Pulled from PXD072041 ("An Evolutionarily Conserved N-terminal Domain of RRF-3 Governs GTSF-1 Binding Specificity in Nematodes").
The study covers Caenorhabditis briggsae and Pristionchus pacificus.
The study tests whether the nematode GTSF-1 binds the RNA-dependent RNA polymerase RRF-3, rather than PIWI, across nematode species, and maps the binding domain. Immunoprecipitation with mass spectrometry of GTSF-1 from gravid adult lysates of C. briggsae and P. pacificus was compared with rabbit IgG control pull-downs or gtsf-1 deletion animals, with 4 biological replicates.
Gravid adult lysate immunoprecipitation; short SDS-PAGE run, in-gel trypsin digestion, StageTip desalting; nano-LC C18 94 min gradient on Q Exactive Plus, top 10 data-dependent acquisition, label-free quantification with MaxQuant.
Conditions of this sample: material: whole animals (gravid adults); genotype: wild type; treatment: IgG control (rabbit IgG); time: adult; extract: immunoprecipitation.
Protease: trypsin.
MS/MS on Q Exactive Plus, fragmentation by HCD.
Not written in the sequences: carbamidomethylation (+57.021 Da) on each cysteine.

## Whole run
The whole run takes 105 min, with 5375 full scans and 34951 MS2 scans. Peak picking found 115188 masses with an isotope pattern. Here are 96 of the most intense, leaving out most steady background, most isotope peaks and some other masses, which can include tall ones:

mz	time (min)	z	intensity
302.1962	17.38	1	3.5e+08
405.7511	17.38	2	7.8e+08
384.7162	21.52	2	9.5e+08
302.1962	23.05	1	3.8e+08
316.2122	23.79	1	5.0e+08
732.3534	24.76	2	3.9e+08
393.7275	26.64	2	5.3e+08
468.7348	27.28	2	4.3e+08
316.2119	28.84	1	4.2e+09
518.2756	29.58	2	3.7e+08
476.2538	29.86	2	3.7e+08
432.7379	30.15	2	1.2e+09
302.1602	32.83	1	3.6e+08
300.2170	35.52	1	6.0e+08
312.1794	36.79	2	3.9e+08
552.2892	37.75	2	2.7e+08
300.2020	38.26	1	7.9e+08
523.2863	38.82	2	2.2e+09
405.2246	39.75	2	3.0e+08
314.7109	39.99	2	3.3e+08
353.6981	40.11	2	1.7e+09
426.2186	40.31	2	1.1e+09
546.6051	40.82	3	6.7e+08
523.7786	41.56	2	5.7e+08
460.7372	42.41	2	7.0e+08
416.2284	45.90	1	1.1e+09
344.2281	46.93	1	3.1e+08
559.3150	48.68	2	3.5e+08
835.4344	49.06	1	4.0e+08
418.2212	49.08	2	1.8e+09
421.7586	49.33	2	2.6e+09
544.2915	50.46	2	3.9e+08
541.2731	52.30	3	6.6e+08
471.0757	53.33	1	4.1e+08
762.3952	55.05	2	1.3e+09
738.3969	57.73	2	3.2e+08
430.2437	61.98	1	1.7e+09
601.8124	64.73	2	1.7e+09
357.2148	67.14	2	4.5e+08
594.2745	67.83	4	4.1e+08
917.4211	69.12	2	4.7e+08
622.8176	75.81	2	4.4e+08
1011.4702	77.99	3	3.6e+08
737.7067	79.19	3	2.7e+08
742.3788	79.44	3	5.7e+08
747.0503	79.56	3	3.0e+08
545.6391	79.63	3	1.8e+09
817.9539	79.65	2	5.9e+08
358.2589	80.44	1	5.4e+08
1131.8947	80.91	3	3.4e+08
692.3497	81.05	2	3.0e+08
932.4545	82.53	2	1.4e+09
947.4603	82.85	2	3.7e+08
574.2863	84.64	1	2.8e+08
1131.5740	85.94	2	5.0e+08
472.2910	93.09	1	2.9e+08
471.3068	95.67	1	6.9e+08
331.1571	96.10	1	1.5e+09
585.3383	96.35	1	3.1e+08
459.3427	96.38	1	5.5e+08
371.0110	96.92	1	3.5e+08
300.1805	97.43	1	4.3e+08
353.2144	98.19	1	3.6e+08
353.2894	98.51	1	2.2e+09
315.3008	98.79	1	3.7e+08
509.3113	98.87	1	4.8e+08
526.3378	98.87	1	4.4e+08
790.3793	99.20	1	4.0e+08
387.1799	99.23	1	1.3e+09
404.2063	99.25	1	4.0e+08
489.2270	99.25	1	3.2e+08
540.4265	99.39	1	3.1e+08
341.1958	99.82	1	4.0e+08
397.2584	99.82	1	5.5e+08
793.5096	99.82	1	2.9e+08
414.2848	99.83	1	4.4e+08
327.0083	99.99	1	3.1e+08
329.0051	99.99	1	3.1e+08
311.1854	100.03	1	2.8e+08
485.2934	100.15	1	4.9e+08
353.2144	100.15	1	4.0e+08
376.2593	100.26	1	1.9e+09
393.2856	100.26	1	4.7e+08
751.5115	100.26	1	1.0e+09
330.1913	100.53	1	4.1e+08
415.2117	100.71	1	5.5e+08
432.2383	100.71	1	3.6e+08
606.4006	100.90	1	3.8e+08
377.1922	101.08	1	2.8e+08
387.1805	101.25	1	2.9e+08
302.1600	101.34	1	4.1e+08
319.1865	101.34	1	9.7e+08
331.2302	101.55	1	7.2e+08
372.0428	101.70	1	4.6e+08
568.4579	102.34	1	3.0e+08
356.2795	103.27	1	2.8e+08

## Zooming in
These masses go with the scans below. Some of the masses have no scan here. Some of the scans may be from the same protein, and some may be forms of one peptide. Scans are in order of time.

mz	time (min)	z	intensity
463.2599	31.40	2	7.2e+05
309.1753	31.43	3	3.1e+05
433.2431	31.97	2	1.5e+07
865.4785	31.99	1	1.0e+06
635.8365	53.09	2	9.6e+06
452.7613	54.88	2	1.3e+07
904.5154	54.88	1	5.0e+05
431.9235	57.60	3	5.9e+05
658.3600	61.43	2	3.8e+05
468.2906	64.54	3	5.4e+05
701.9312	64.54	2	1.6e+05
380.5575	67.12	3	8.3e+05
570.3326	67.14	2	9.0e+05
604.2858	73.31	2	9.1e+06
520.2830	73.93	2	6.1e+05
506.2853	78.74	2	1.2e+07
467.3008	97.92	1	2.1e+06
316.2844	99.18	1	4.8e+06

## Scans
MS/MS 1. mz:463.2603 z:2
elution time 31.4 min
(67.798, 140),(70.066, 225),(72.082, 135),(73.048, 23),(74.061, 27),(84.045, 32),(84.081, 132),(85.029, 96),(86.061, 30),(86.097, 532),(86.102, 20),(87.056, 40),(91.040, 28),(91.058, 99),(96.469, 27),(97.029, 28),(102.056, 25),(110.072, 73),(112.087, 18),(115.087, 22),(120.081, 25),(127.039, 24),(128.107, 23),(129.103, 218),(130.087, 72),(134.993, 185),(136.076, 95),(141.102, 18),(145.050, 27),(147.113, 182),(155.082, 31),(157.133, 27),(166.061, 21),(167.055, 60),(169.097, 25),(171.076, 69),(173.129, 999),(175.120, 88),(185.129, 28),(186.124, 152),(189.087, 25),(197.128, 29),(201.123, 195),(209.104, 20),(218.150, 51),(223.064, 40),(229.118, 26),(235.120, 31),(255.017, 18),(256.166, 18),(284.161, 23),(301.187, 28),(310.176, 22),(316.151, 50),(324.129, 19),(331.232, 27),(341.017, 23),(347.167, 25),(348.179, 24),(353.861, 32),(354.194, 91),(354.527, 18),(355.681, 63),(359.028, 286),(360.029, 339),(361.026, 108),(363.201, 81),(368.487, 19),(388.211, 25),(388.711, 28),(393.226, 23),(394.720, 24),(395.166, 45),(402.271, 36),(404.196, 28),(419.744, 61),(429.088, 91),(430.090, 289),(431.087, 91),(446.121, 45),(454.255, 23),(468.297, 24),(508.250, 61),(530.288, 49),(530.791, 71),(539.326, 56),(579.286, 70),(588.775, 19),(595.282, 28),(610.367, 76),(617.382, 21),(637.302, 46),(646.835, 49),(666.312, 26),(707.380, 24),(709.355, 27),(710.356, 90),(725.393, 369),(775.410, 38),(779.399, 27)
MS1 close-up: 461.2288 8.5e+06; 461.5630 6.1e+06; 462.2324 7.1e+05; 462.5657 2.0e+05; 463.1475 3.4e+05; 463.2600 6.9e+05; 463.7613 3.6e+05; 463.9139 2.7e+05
Leading candidate: SIDAHALAK
Probability correct: 99%
Peaks accounted for:
imm K-NH3	84.081
imm L/I	86.097
imm H	110.072
y1-H2O	129.103
y1-NH3	130.087
y1	147.113
a2	173.129
b2	201.123
y2	218.150
ALA internal	256.166
b3	316.151
DAH internal	324.129
y3	331.232
y7-H2O++	354.194
y7++	363.201
AHAL internal	393.226
DAHA internal	395.166
y4	402.271
y8++	419.744
precursor-H2O++	454.255
y5	539.326
b6	595.282
y6	610.367
y7-H2O	707.380
y7	725.393
b8	779.399

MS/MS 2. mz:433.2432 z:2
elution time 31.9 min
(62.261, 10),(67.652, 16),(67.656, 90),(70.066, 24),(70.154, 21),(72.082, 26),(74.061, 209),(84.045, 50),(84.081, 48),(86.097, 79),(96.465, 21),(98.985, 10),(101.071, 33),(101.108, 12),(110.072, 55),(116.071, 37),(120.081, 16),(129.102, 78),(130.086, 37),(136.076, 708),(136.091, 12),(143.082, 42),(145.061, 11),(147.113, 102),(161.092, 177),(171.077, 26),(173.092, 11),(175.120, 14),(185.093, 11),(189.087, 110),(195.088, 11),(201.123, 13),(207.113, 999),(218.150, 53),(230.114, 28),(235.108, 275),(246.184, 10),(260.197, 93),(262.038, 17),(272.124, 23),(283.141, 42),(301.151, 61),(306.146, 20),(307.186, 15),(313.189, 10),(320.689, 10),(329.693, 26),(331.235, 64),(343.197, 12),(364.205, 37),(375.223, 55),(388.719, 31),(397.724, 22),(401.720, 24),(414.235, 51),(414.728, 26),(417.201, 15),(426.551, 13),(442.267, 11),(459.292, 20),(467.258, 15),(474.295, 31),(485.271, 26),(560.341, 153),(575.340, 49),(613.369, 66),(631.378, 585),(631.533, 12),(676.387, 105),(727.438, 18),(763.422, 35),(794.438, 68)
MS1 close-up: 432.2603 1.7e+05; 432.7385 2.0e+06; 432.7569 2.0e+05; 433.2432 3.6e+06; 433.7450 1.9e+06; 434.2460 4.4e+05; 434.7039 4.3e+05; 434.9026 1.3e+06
Leading candidate: AYATQLAK
Probability correct: 99%
Peaks accounted for:
imm T	74.061
imm Q-NH3	84.045
imm K-NH3	84.081
imm L/I	86.097
imm Q	101.071
imm K	101.108
y1-H2O	129.102
y1-NH3	130.086
imm Y	136.076
y1	147.113
AT internal	173.092
y2-NH3	201.123
a2	207.113
y2	218.150
TQ internal	230.114
b2	235.108
ATQ-H2O internal	283.141
ATQ internal	301.151
b3	306.146
y6-H2O++	307.186
QLA internal	313.189
y3	331.235
TQL internal	343.197
y7-H2O++	388.719
y7++	397.724
ATQL internal	414.235
y4-NH3	442.267
y4	459.292
y5	560.341
y6-H2O	613.369
y6	631.378
y7	794.438
Apparently also in the isolation window: TSTTVDLK (2+), giving b2 189.087, y2 260.197, y3 375.223, y4 474.295, y5 575.340, y6 676.387, y7 763.422

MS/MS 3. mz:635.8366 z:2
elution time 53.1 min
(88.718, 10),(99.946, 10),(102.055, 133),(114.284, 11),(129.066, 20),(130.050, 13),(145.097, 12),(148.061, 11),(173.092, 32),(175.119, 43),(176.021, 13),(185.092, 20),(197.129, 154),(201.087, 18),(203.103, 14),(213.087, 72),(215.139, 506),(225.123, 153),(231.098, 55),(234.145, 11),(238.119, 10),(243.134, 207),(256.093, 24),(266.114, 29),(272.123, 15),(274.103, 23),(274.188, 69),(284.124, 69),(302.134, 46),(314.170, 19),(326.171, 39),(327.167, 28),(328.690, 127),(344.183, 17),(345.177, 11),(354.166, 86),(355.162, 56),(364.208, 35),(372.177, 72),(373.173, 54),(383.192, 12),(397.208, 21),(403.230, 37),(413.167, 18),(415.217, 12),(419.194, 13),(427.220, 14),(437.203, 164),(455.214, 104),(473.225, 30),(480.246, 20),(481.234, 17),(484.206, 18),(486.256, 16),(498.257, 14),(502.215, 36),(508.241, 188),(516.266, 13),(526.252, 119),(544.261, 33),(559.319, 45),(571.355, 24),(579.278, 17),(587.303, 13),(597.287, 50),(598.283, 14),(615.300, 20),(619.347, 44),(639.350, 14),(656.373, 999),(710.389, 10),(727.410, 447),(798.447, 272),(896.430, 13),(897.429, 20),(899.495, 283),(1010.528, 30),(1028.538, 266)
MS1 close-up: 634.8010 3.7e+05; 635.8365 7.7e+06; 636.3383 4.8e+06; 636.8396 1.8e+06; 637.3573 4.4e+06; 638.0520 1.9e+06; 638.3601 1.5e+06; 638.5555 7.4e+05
Leading candidate: EIETAAPGVEVR
Probability correct: 99%
Peaks accounted for:
a1	102.055
TA-CO internal	145.097
TA internal	173.092
y1	175.119
ET-CO internal	203.103
ET-H2O internal	213.087
a2	215.139
b2-H2O	225.123
ET internal	231.098
b2	243.134
y2	274.188
ETA-H2O internal	284.124
ETA internal	302.134
y6++	328.690
a3	344.183
b3-H2O	354.166
y7++	364.208
b3	372.177
ETAA internal	373.173
PGVE internal	383.192
y3	403.230
IETA internal	415.217
b4-H2O	455.214
b4	473.225
a5	516.266
b5-H2O	526.252
b5	544.261
y5	559.319
a6	587.303
b6-H2O	597.287
b6	615.300
y6-NH3	639.350
y6	656.373
y7-NH3	710.389
y7	727.410
y8	798.447
y9	899.495
y10-H2O	1010.528
y10	1028.538

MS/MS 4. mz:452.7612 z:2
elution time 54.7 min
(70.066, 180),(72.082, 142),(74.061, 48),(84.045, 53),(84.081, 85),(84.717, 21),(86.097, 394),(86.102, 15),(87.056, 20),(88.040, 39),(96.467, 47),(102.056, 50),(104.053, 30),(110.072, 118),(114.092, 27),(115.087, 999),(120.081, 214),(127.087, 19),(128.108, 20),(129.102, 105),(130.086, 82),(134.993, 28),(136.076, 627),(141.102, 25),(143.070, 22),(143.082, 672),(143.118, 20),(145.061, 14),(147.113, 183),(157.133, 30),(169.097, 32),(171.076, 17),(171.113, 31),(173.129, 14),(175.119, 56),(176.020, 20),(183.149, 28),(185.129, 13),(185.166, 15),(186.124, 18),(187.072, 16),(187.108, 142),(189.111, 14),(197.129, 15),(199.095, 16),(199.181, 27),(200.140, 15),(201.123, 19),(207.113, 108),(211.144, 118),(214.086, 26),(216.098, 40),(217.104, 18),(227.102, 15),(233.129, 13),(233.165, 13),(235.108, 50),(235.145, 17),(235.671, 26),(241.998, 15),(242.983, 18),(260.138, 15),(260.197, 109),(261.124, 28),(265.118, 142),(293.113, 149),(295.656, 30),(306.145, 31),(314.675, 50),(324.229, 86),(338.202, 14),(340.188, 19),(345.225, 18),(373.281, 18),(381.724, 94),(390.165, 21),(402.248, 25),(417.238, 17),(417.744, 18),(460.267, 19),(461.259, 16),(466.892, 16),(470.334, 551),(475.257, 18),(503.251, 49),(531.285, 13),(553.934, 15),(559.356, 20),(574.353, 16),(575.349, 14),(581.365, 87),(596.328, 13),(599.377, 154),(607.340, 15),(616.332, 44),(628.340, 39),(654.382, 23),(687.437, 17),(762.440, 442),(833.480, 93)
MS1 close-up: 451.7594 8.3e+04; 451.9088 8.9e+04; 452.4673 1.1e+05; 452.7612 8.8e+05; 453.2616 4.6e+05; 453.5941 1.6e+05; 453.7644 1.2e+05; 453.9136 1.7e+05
Leading candidate: AAYEPLIK
Probability correct: 99%
Peaks accounted for:
imm P	70.066
imm E-H2O	84.045
imm K-NH3	84.081
imm L/I	86.097
imm E	102.056
a2	115.087
y1-H2O	129.102
y1-NH3	130.086
imm Y	136.076
b2	143.082
y1	147.113
PL-CO internal	183.149
AY-CO internal	207.113
PL internal	211.144
EP internal	227.102
AY internal	235.108
y4++	235.671
y2	260.197
YE-CO internal	265.118
YE internal	293.113
b3	306.145
PLI internal	324.229
EPL internal	340.188
y3	373.281
y6++	381.724
YEP internal	390.165
y4	470.334
YEPL internal	503.251
y5-H2O	581.365
y5	599.377
y6	762.440
y7	833.480

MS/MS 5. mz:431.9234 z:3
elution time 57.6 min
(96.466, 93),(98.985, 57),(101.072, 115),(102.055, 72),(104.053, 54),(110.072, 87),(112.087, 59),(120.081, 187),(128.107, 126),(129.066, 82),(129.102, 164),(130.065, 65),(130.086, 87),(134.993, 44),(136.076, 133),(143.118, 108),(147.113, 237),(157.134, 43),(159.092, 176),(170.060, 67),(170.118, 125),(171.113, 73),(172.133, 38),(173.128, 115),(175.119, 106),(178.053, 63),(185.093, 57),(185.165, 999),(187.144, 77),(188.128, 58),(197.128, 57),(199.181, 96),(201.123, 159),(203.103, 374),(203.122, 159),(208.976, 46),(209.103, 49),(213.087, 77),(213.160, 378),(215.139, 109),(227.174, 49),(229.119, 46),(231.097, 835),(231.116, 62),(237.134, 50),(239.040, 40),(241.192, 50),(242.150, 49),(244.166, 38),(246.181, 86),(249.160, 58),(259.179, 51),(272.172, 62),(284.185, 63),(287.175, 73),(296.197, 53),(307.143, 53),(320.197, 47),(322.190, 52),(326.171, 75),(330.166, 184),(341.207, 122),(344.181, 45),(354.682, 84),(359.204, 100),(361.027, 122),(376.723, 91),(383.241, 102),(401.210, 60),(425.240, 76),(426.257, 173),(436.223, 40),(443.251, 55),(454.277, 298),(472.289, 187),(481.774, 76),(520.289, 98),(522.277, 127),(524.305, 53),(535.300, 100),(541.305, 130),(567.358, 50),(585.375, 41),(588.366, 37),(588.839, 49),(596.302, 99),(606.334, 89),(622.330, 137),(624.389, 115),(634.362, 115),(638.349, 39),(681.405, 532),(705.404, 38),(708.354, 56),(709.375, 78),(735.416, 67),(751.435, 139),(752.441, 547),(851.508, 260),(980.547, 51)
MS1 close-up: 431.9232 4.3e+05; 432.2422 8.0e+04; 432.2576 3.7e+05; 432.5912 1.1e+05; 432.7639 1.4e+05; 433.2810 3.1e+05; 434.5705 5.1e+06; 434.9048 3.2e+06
Leading candidate: VLTEVAGGIAHVK
Probability correct: 99%
Peaks accounted for:
AG-CO internal	101.072
imm E	102.055
imm H	110.072
AG internal	129.066
y1-H2O	129.102
y1-NH3	130.086
VA-CO internal	143.118
y1	147.113
VA internal	171.113
a2	185.165
LT-CO internal	187.144
LT-H2O internal	197.128
EV-CO internal	201.123
TE-CO internal	203.103
AH internal	209.103
TE-H2O internal	213.087
b2	213.160
LT internal	215.139
EV internal	229.119
TE internal	231.097
HV internal	237.134
GIA internal	242.150
y2	246.181
y5++	284.185
b3-H2O	296.197
IAH internal	322.190
LTE-H2O internal	326.171
TEV internal	330.166
y7++	341.207
LTE internal	344.181
y8++	376.723
y3	383.241
b4-H2O	425.240
y9++	426.257
b4	443.251
y4	454.277
y10-H2O++	481.774
b5-H2O	524.305
y11++	541.305
y5	567.358
y12-H2O++	588.839
y6	624.389
y7	681.405
y8-NH3	735.416
y8	752.441
y9	851.508
y10	980.547

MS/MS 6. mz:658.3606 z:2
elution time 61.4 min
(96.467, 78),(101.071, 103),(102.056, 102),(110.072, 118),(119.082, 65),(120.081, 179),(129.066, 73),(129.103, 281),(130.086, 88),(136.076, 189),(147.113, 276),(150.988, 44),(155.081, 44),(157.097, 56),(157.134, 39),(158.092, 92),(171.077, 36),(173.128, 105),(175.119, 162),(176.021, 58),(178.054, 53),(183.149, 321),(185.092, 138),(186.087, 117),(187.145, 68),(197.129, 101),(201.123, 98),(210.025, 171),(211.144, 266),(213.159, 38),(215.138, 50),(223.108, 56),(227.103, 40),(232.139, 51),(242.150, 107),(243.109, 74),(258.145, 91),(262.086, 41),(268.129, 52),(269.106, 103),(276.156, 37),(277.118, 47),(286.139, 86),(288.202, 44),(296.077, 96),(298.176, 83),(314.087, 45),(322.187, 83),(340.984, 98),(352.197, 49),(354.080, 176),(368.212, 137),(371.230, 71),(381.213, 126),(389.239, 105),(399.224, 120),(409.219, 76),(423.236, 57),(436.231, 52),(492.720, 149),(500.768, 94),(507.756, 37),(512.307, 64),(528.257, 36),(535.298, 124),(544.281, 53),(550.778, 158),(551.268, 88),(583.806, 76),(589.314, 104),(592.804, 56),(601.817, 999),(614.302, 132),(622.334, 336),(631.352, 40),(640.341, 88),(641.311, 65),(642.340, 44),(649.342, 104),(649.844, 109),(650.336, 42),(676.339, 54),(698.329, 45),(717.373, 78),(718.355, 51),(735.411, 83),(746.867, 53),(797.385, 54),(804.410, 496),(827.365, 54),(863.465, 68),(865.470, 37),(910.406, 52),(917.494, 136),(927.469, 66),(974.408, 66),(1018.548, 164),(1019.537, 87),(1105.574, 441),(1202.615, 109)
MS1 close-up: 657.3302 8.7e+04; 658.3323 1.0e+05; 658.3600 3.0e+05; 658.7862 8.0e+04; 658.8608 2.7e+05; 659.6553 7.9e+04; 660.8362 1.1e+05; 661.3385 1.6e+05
Leading candidate: LPSTISQAELEK
Probability correct: 99%
Peaks accounted for:
imm Q	101.071
imm E	102.056
y1-H2O	129.103
y1-NH3	130.086
y1	147.113
PS-CO internal	157.097
IS-CO internal	173.128
a2	183.149
PS internal	185.092
TI-CO internal	187.145
TI-H2O internal	197.129
IS internal	201.123
b2	211.144
TI internal	215.138
y2-H2O	258.145
PST-H2O internal	268.129
y2	276.156
PST internal	286.139
b3	298.176
y3-H2O	371.230
b4-H2O	381.213
y3	389.239
b4	399.224
y9-H2O++	500.768
b5	512.307
y10-H2O++	544.281
y5	589.314
y11++	601.817
precursor-NH3++	649.844
y6	717.373
y7	804.410
y8	917.494
b9	927.469
y9	1018.548
y10	1105.574
y11	1202.615

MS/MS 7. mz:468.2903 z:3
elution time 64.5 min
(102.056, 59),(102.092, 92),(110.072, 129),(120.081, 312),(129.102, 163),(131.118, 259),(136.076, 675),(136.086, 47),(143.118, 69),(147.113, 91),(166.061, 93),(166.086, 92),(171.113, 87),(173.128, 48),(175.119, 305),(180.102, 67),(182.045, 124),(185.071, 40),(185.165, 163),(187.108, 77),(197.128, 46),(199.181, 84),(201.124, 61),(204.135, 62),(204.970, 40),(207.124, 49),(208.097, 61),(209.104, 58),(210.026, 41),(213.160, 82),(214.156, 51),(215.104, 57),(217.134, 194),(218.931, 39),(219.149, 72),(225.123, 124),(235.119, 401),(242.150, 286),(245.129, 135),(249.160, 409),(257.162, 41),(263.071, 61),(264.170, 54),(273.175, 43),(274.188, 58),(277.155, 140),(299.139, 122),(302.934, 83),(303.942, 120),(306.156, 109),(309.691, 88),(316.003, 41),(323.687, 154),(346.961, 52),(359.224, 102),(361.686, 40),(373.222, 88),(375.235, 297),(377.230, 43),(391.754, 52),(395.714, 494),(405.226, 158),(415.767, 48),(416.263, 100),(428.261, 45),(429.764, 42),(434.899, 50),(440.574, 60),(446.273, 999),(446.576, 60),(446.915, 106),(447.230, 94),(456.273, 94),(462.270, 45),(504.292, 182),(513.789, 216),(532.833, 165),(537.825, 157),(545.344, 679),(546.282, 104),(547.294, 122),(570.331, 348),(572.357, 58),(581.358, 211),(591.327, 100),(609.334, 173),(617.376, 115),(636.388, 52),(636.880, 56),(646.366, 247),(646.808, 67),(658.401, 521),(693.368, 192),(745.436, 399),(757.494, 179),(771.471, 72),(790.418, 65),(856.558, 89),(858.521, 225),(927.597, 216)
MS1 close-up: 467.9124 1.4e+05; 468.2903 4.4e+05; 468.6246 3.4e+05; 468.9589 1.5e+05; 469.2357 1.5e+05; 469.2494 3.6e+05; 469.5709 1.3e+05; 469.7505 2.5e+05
Leading candidate: LQPHAVVLVATVR
Probability correct: 99%
Peaks accounted for:
imm H	110.072
y1	175.119
a2	214.156
b2-NH3	225.123
b2	242.150
y2-NH3	257.162
y5-H2O++	264.170
y5++	273.175
y2	274.188
PHA internal	306.156
b6++	323.687
b7++	373.222
y3	375.235
PHAV internal	405.226
y4-H2O	428.261
b8++	429.764
y4	446.273
PHAVV internal	504.292
y10++	532.833
y5	545.344
b5	547.294
y11-H2O++	572.357
y11++	581.358
PHAVVL internal	617.376
y12-H2O++	636.388
y12-NH3++	636.880
b6	646.366
b7	745.436
y7	757.494
y8	856.558
b8	858.521
y9	927.597

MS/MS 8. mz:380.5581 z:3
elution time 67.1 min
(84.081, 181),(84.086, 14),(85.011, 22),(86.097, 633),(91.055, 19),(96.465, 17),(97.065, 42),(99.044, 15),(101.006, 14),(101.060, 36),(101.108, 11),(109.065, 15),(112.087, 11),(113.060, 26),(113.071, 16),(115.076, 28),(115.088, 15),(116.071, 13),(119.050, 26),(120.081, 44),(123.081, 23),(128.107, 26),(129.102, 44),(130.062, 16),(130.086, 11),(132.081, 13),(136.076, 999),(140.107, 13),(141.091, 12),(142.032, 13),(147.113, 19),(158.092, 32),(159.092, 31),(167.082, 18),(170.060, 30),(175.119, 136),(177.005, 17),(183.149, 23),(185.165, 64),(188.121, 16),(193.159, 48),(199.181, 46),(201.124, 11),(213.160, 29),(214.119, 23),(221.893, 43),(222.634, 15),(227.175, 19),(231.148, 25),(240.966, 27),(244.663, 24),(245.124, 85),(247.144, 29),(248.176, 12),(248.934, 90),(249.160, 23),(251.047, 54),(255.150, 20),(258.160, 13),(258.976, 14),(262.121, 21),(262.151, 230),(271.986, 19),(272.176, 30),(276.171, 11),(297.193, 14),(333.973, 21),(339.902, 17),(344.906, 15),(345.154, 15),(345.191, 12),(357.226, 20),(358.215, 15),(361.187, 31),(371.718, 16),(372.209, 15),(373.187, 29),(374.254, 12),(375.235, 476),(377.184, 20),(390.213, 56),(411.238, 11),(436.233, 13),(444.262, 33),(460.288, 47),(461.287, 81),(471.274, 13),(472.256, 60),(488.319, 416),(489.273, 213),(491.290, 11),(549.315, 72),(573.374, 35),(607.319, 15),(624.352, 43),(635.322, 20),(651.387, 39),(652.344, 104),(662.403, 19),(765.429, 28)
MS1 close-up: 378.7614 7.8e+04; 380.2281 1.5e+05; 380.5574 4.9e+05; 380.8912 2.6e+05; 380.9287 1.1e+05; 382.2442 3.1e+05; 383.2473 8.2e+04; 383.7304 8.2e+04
Leading candidate: KFNVYLISR
Probability correct: 99%
Peaks accounted for:
imm K-NH3	84.081
imm L/I	86.097
a1	101.108
imm R-NH3	112.087
imm F	120.081
imm Y	136.076
y1-NH3	158.092
y1	175.119
y3++	188.121
LI-CO internal	199.181
IS internal	201.124
NV internal	214.119
LI internal	227.175
y4++	244.663
y2-NH3	245.124
a2	248.176
b2-H2O	258.160
y2	262.151
b2	276.171
y3-H2O	357.226
FNV internal	361.187
b3-NH3	373.187
y3	375.235
NVY internal	377.184
b3	390.213
b4-H2O	471.274
b4-NH3	472.256
y4	488.319
a5	624.352
b5-NH3	635.322
y5	651.387
b5	652.344
b6	765.429

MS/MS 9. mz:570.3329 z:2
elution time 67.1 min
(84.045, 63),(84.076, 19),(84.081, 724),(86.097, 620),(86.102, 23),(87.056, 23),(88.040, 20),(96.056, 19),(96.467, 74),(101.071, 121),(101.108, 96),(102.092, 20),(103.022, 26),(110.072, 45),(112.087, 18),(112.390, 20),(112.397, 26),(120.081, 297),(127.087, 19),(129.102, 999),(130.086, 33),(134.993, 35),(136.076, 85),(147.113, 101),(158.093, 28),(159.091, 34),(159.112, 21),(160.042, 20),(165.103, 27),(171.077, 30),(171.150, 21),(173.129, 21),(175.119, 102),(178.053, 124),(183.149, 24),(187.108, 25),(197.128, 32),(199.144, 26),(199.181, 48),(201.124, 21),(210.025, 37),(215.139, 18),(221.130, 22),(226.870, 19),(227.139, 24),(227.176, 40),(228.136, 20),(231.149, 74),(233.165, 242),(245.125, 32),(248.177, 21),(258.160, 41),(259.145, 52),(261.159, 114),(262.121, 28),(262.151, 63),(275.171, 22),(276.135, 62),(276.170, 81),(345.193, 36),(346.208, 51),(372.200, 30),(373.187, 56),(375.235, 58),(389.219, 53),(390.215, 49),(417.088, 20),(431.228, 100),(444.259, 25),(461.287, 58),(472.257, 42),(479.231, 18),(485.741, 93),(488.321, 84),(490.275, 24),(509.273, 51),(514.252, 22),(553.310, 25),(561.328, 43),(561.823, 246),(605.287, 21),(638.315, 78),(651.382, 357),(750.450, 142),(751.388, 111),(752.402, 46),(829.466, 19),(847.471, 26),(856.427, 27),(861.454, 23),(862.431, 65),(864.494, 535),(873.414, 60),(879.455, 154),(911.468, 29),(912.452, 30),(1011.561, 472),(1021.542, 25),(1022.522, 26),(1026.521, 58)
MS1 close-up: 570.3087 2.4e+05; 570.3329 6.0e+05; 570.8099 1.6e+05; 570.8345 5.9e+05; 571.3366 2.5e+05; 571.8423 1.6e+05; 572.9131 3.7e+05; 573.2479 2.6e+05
The same neutral mass as scan 8, in a different charge state and at about the same time. Recurring here: that scan's b2, b3, y1, y2, y3, y4 and y5.
Leading candidate: KFNVYLISR
Probability correct: 99%
Peaks accounted for:
imm K-NH3	84.081
imm L/I	86.097
imm N	87.056
a1	101.108
imm R-NH3	112.087
imm F	120.081
imm Y	136.076
y1-NH3	158.093
IS-CO internal	173.129
y1	175.119
LI-CO internal	199.181
IS internal	201.124
LI internal	227.176
y2-NH3	245.125
a2	248.177
b2-H2O	258.160
b2-NH3	259.145
FN internal	262.121
y2	262.151
b2	276.170
b3-H2O	372.200
b3-NH3	373.187
y3	375.235
b3	390.215
b4-NH3	472.257
y4	488.321
precursor-H2O++	561.328
precursor-NH3++	561.823
y5	651.382
y6	750.450
y7-NH3	847.471
y7	864.494
y8	1011.561

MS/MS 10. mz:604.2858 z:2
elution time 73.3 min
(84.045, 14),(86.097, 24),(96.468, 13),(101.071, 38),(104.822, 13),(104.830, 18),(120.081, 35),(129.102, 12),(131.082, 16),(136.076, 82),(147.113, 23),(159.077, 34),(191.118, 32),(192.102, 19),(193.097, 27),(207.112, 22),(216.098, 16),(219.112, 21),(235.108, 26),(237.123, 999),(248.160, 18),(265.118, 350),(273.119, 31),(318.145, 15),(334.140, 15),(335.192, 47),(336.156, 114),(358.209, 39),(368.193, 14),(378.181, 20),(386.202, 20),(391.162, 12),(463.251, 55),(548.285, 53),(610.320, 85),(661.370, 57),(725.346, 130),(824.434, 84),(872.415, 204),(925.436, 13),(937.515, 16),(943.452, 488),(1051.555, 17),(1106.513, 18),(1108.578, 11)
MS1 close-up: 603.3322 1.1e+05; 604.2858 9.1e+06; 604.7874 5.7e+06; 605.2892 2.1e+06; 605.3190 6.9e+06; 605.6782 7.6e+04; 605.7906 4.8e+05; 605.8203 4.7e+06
Leading candidate: TYAFDFGASTK
Probability correct: 99%
Peaks accounted for:
imm F	120.081
y1-H2O	129.102
AS-CO internal	131.082
imm Y	136.076
y1	147.113
AS internal	159.077
AF-CO internal	191.118
YA-CO internal	207.112
GAS internal	216.098
AF internal	219.112
YA internal	235.108
a2	237.123
y2	248.160
b2	265.118
b3-H2O	318.145
AFD internal	334.140
y3	335.192
b3	336.156
DFGA internal	391.162
y5	463.251
y6	610.320
y7	725.346
y8	872.415
y9-H2O	925.436
y9	943.452
y10	1106.513

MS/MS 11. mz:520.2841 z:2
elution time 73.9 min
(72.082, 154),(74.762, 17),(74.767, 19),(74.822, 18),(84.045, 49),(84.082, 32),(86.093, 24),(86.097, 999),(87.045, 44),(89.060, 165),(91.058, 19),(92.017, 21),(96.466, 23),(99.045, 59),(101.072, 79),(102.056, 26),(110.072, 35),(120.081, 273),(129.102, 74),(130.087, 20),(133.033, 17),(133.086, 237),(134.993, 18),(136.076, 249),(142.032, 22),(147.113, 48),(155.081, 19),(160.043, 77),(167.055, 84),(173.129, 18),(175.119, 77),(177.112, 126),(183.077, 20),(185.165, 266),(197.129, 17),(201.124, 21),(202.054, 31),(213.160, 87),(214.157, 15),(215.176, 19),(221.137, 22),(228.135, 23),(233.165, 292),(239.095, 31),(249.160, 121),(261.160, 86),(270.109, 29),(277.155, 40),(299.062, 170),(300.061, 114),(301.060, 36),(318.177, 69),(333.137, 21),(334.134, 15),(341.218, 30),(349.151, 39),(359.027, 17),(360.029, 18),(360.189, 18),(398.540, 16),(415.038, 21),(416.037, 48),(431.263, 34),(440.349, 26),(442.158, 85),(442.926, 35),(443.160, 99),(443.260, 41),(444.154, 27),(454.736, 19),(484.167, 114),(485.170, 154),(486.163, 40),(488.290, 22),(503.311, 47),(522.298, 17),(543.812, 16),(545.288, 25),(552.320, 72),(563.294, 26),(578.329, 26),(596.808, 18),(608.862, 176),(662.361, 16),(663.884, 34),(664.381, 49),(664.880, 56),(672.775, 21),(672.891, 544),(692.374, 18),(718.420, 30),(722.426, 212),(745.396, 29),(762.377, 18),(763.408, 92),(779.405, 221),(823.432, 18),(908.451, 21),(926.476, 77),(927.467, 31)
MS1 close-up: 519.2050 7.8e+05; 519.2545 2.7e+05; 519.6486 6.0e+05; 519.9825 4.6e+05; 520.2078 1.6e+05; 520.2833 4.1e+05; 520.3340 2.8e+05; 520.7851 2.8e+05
Leading candidate: LFSNFIGNK
Probability correct: 99%
Peaks accounted for:
imm K-NH3	84.082
imm L/I	86.097
imm F	120.081
y1-H2O	129.102
y1-NH3	130.087
y1	147.113
a2	233.165
b2	261.160
y3	318.177
FSN internal	349.151
y4	431.263
y8-H2O++	454.736
y5	578.329
y6	692.374
b7-NH3	762.377
b7	779.405
y8	926.476

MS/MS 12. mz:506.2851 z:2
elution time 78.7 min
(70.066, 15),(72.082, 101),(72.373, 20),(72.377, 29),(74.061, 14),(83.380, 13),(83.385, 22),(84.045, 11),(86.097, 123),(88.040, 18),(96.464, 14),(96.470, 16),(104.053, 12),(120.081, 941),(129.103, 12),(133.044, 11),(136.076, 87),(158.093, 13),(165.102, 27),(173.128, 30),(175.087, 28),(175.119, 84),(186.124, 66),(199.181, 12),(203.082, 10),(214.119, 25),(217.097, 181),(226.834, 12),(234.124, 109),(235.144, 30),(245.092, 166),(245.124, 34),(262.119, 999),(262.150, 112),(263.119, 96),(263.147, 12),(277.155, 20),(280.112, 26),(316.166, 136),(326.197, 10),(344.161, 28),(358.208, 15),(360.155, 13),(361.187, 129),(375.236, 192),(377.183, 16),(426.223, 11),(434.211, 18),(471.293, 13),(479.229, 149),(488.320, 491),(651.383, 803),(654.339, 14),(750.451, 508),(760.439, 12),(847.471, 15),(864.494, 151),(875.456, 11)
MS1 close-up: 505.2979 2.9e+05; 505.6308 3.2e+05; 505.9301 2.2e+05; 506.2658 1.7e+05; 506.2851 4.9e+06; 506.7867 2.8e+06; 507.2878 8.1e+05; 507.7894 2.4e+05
Compared with scan 9, this peptide measures about 128.10 Da lighter. Recurring here: that scan's y1, y2, y3, y4, y5, y6 and y7. Moved by the same mass: scan 9's b3 to 262.119 (b2 here).
Leading candidate: FNVYLISR
Probability correct: 99%
Peaks accounted for:
imm V	72.082
imm L/I	86.097
imm F	120.081
imm Y	136.076
y1-NH3	158.093
y1	175.119
NV-CO internal	186.124
NV internal	214.119
a2	234.124
b2-NH3	245.092
y2-NH3	245.124
b2	262.119
y2	262.150
YL internal	277.155
y5++	326.197
b3-NH3	344.161
y3-NH3	358.208
b3	361.187
y3	375.236
NVY internal	377.183
y4-NH3	471.293
y4	488.320
y5	651.383
y6	750.451
y7-NH3	847.471
y7	864.494

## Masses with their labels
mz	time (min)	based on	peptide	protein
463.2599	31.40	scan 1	SIDAHALAK	Ymel-1 (A0A2A6BJD8)
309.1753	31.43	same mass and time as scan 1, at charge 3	SIDAHALAK	Ymel-1 (A0A2A6BJD8)
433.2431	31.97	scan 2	AYATQLAK	Let-767 protein (A0A2A6BPF0)
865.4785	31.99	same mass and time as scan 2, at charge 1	AYATQLAK	Let-767 protein (A0A2A6BPF0)
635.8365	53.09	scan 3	EIETAAPGVEVR	Let-767 protein (A0A2A6BPF0)
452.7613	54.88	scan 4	AAYEPLIK	Let-767 protein (A0A2A6BPF0)
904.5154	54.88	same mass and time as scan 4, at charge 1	AAYEPLIK	Let-767 protein (A0A2A6BPF0)
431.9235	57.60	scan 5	VLTEVAGGIAHVK	Serpentine receptor class gamma (A0A2A6BD33)
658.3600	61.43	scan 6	LPSTISQAELEK	Serpentine receptor class gamma (A0A2A6BD33)
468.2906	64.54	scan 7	LQPHAVVLVATVR	Serpentine receptor class gamma (A0A2A6BD33)
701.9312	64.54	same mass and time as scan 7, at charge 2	LQPHAVVLVATVR	Serpentine receptor class gamma (A0A2A6BD33)
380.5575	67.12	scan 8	KFNVYLISR	Let-767 protein (A0A2A6BPF0)
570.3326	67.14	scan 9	KFNVYLISR	Let-767 protein (A0A2A6BPF0)
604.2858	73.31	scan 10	TYAFDFGASTK	Let-767 protein (A0A2A6BPF0)
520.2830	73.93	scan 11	LFSNFIGNK	Ymel-1 (A0A2A6BJD8)
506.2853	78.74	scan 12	FNVYLISR	Let-767 protein (A0A2A6BPF0)
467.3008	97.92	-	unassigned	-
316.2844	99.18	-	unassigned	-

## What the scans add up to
- Scans 1 and 11: 2 peptides of Ymel-1 (WBGene00109401, A0A2A6BJD8, Pristionchus pacificus). These scans cover residues 674-682 and 966-974 of its 1256 residues.
- Scans 2, 3, 4, 8, 9, 10 and 12: 6 peptides of Let-767 protein (WBGene00275219, A0A2A6BPF0, Pristionchus pacificus). These scans cover residues 62-69, 71-79 and 90-120 of its 313 residues.
- Scans 5, 6 and 7: 3 peptides of Serpentine receptor class gamma (WBGene00105455, A0A2A6BD33, Pristionchus pacificus). These scans cover residues 393-405, 449-460 and 1099-1111 of its 1345 residues.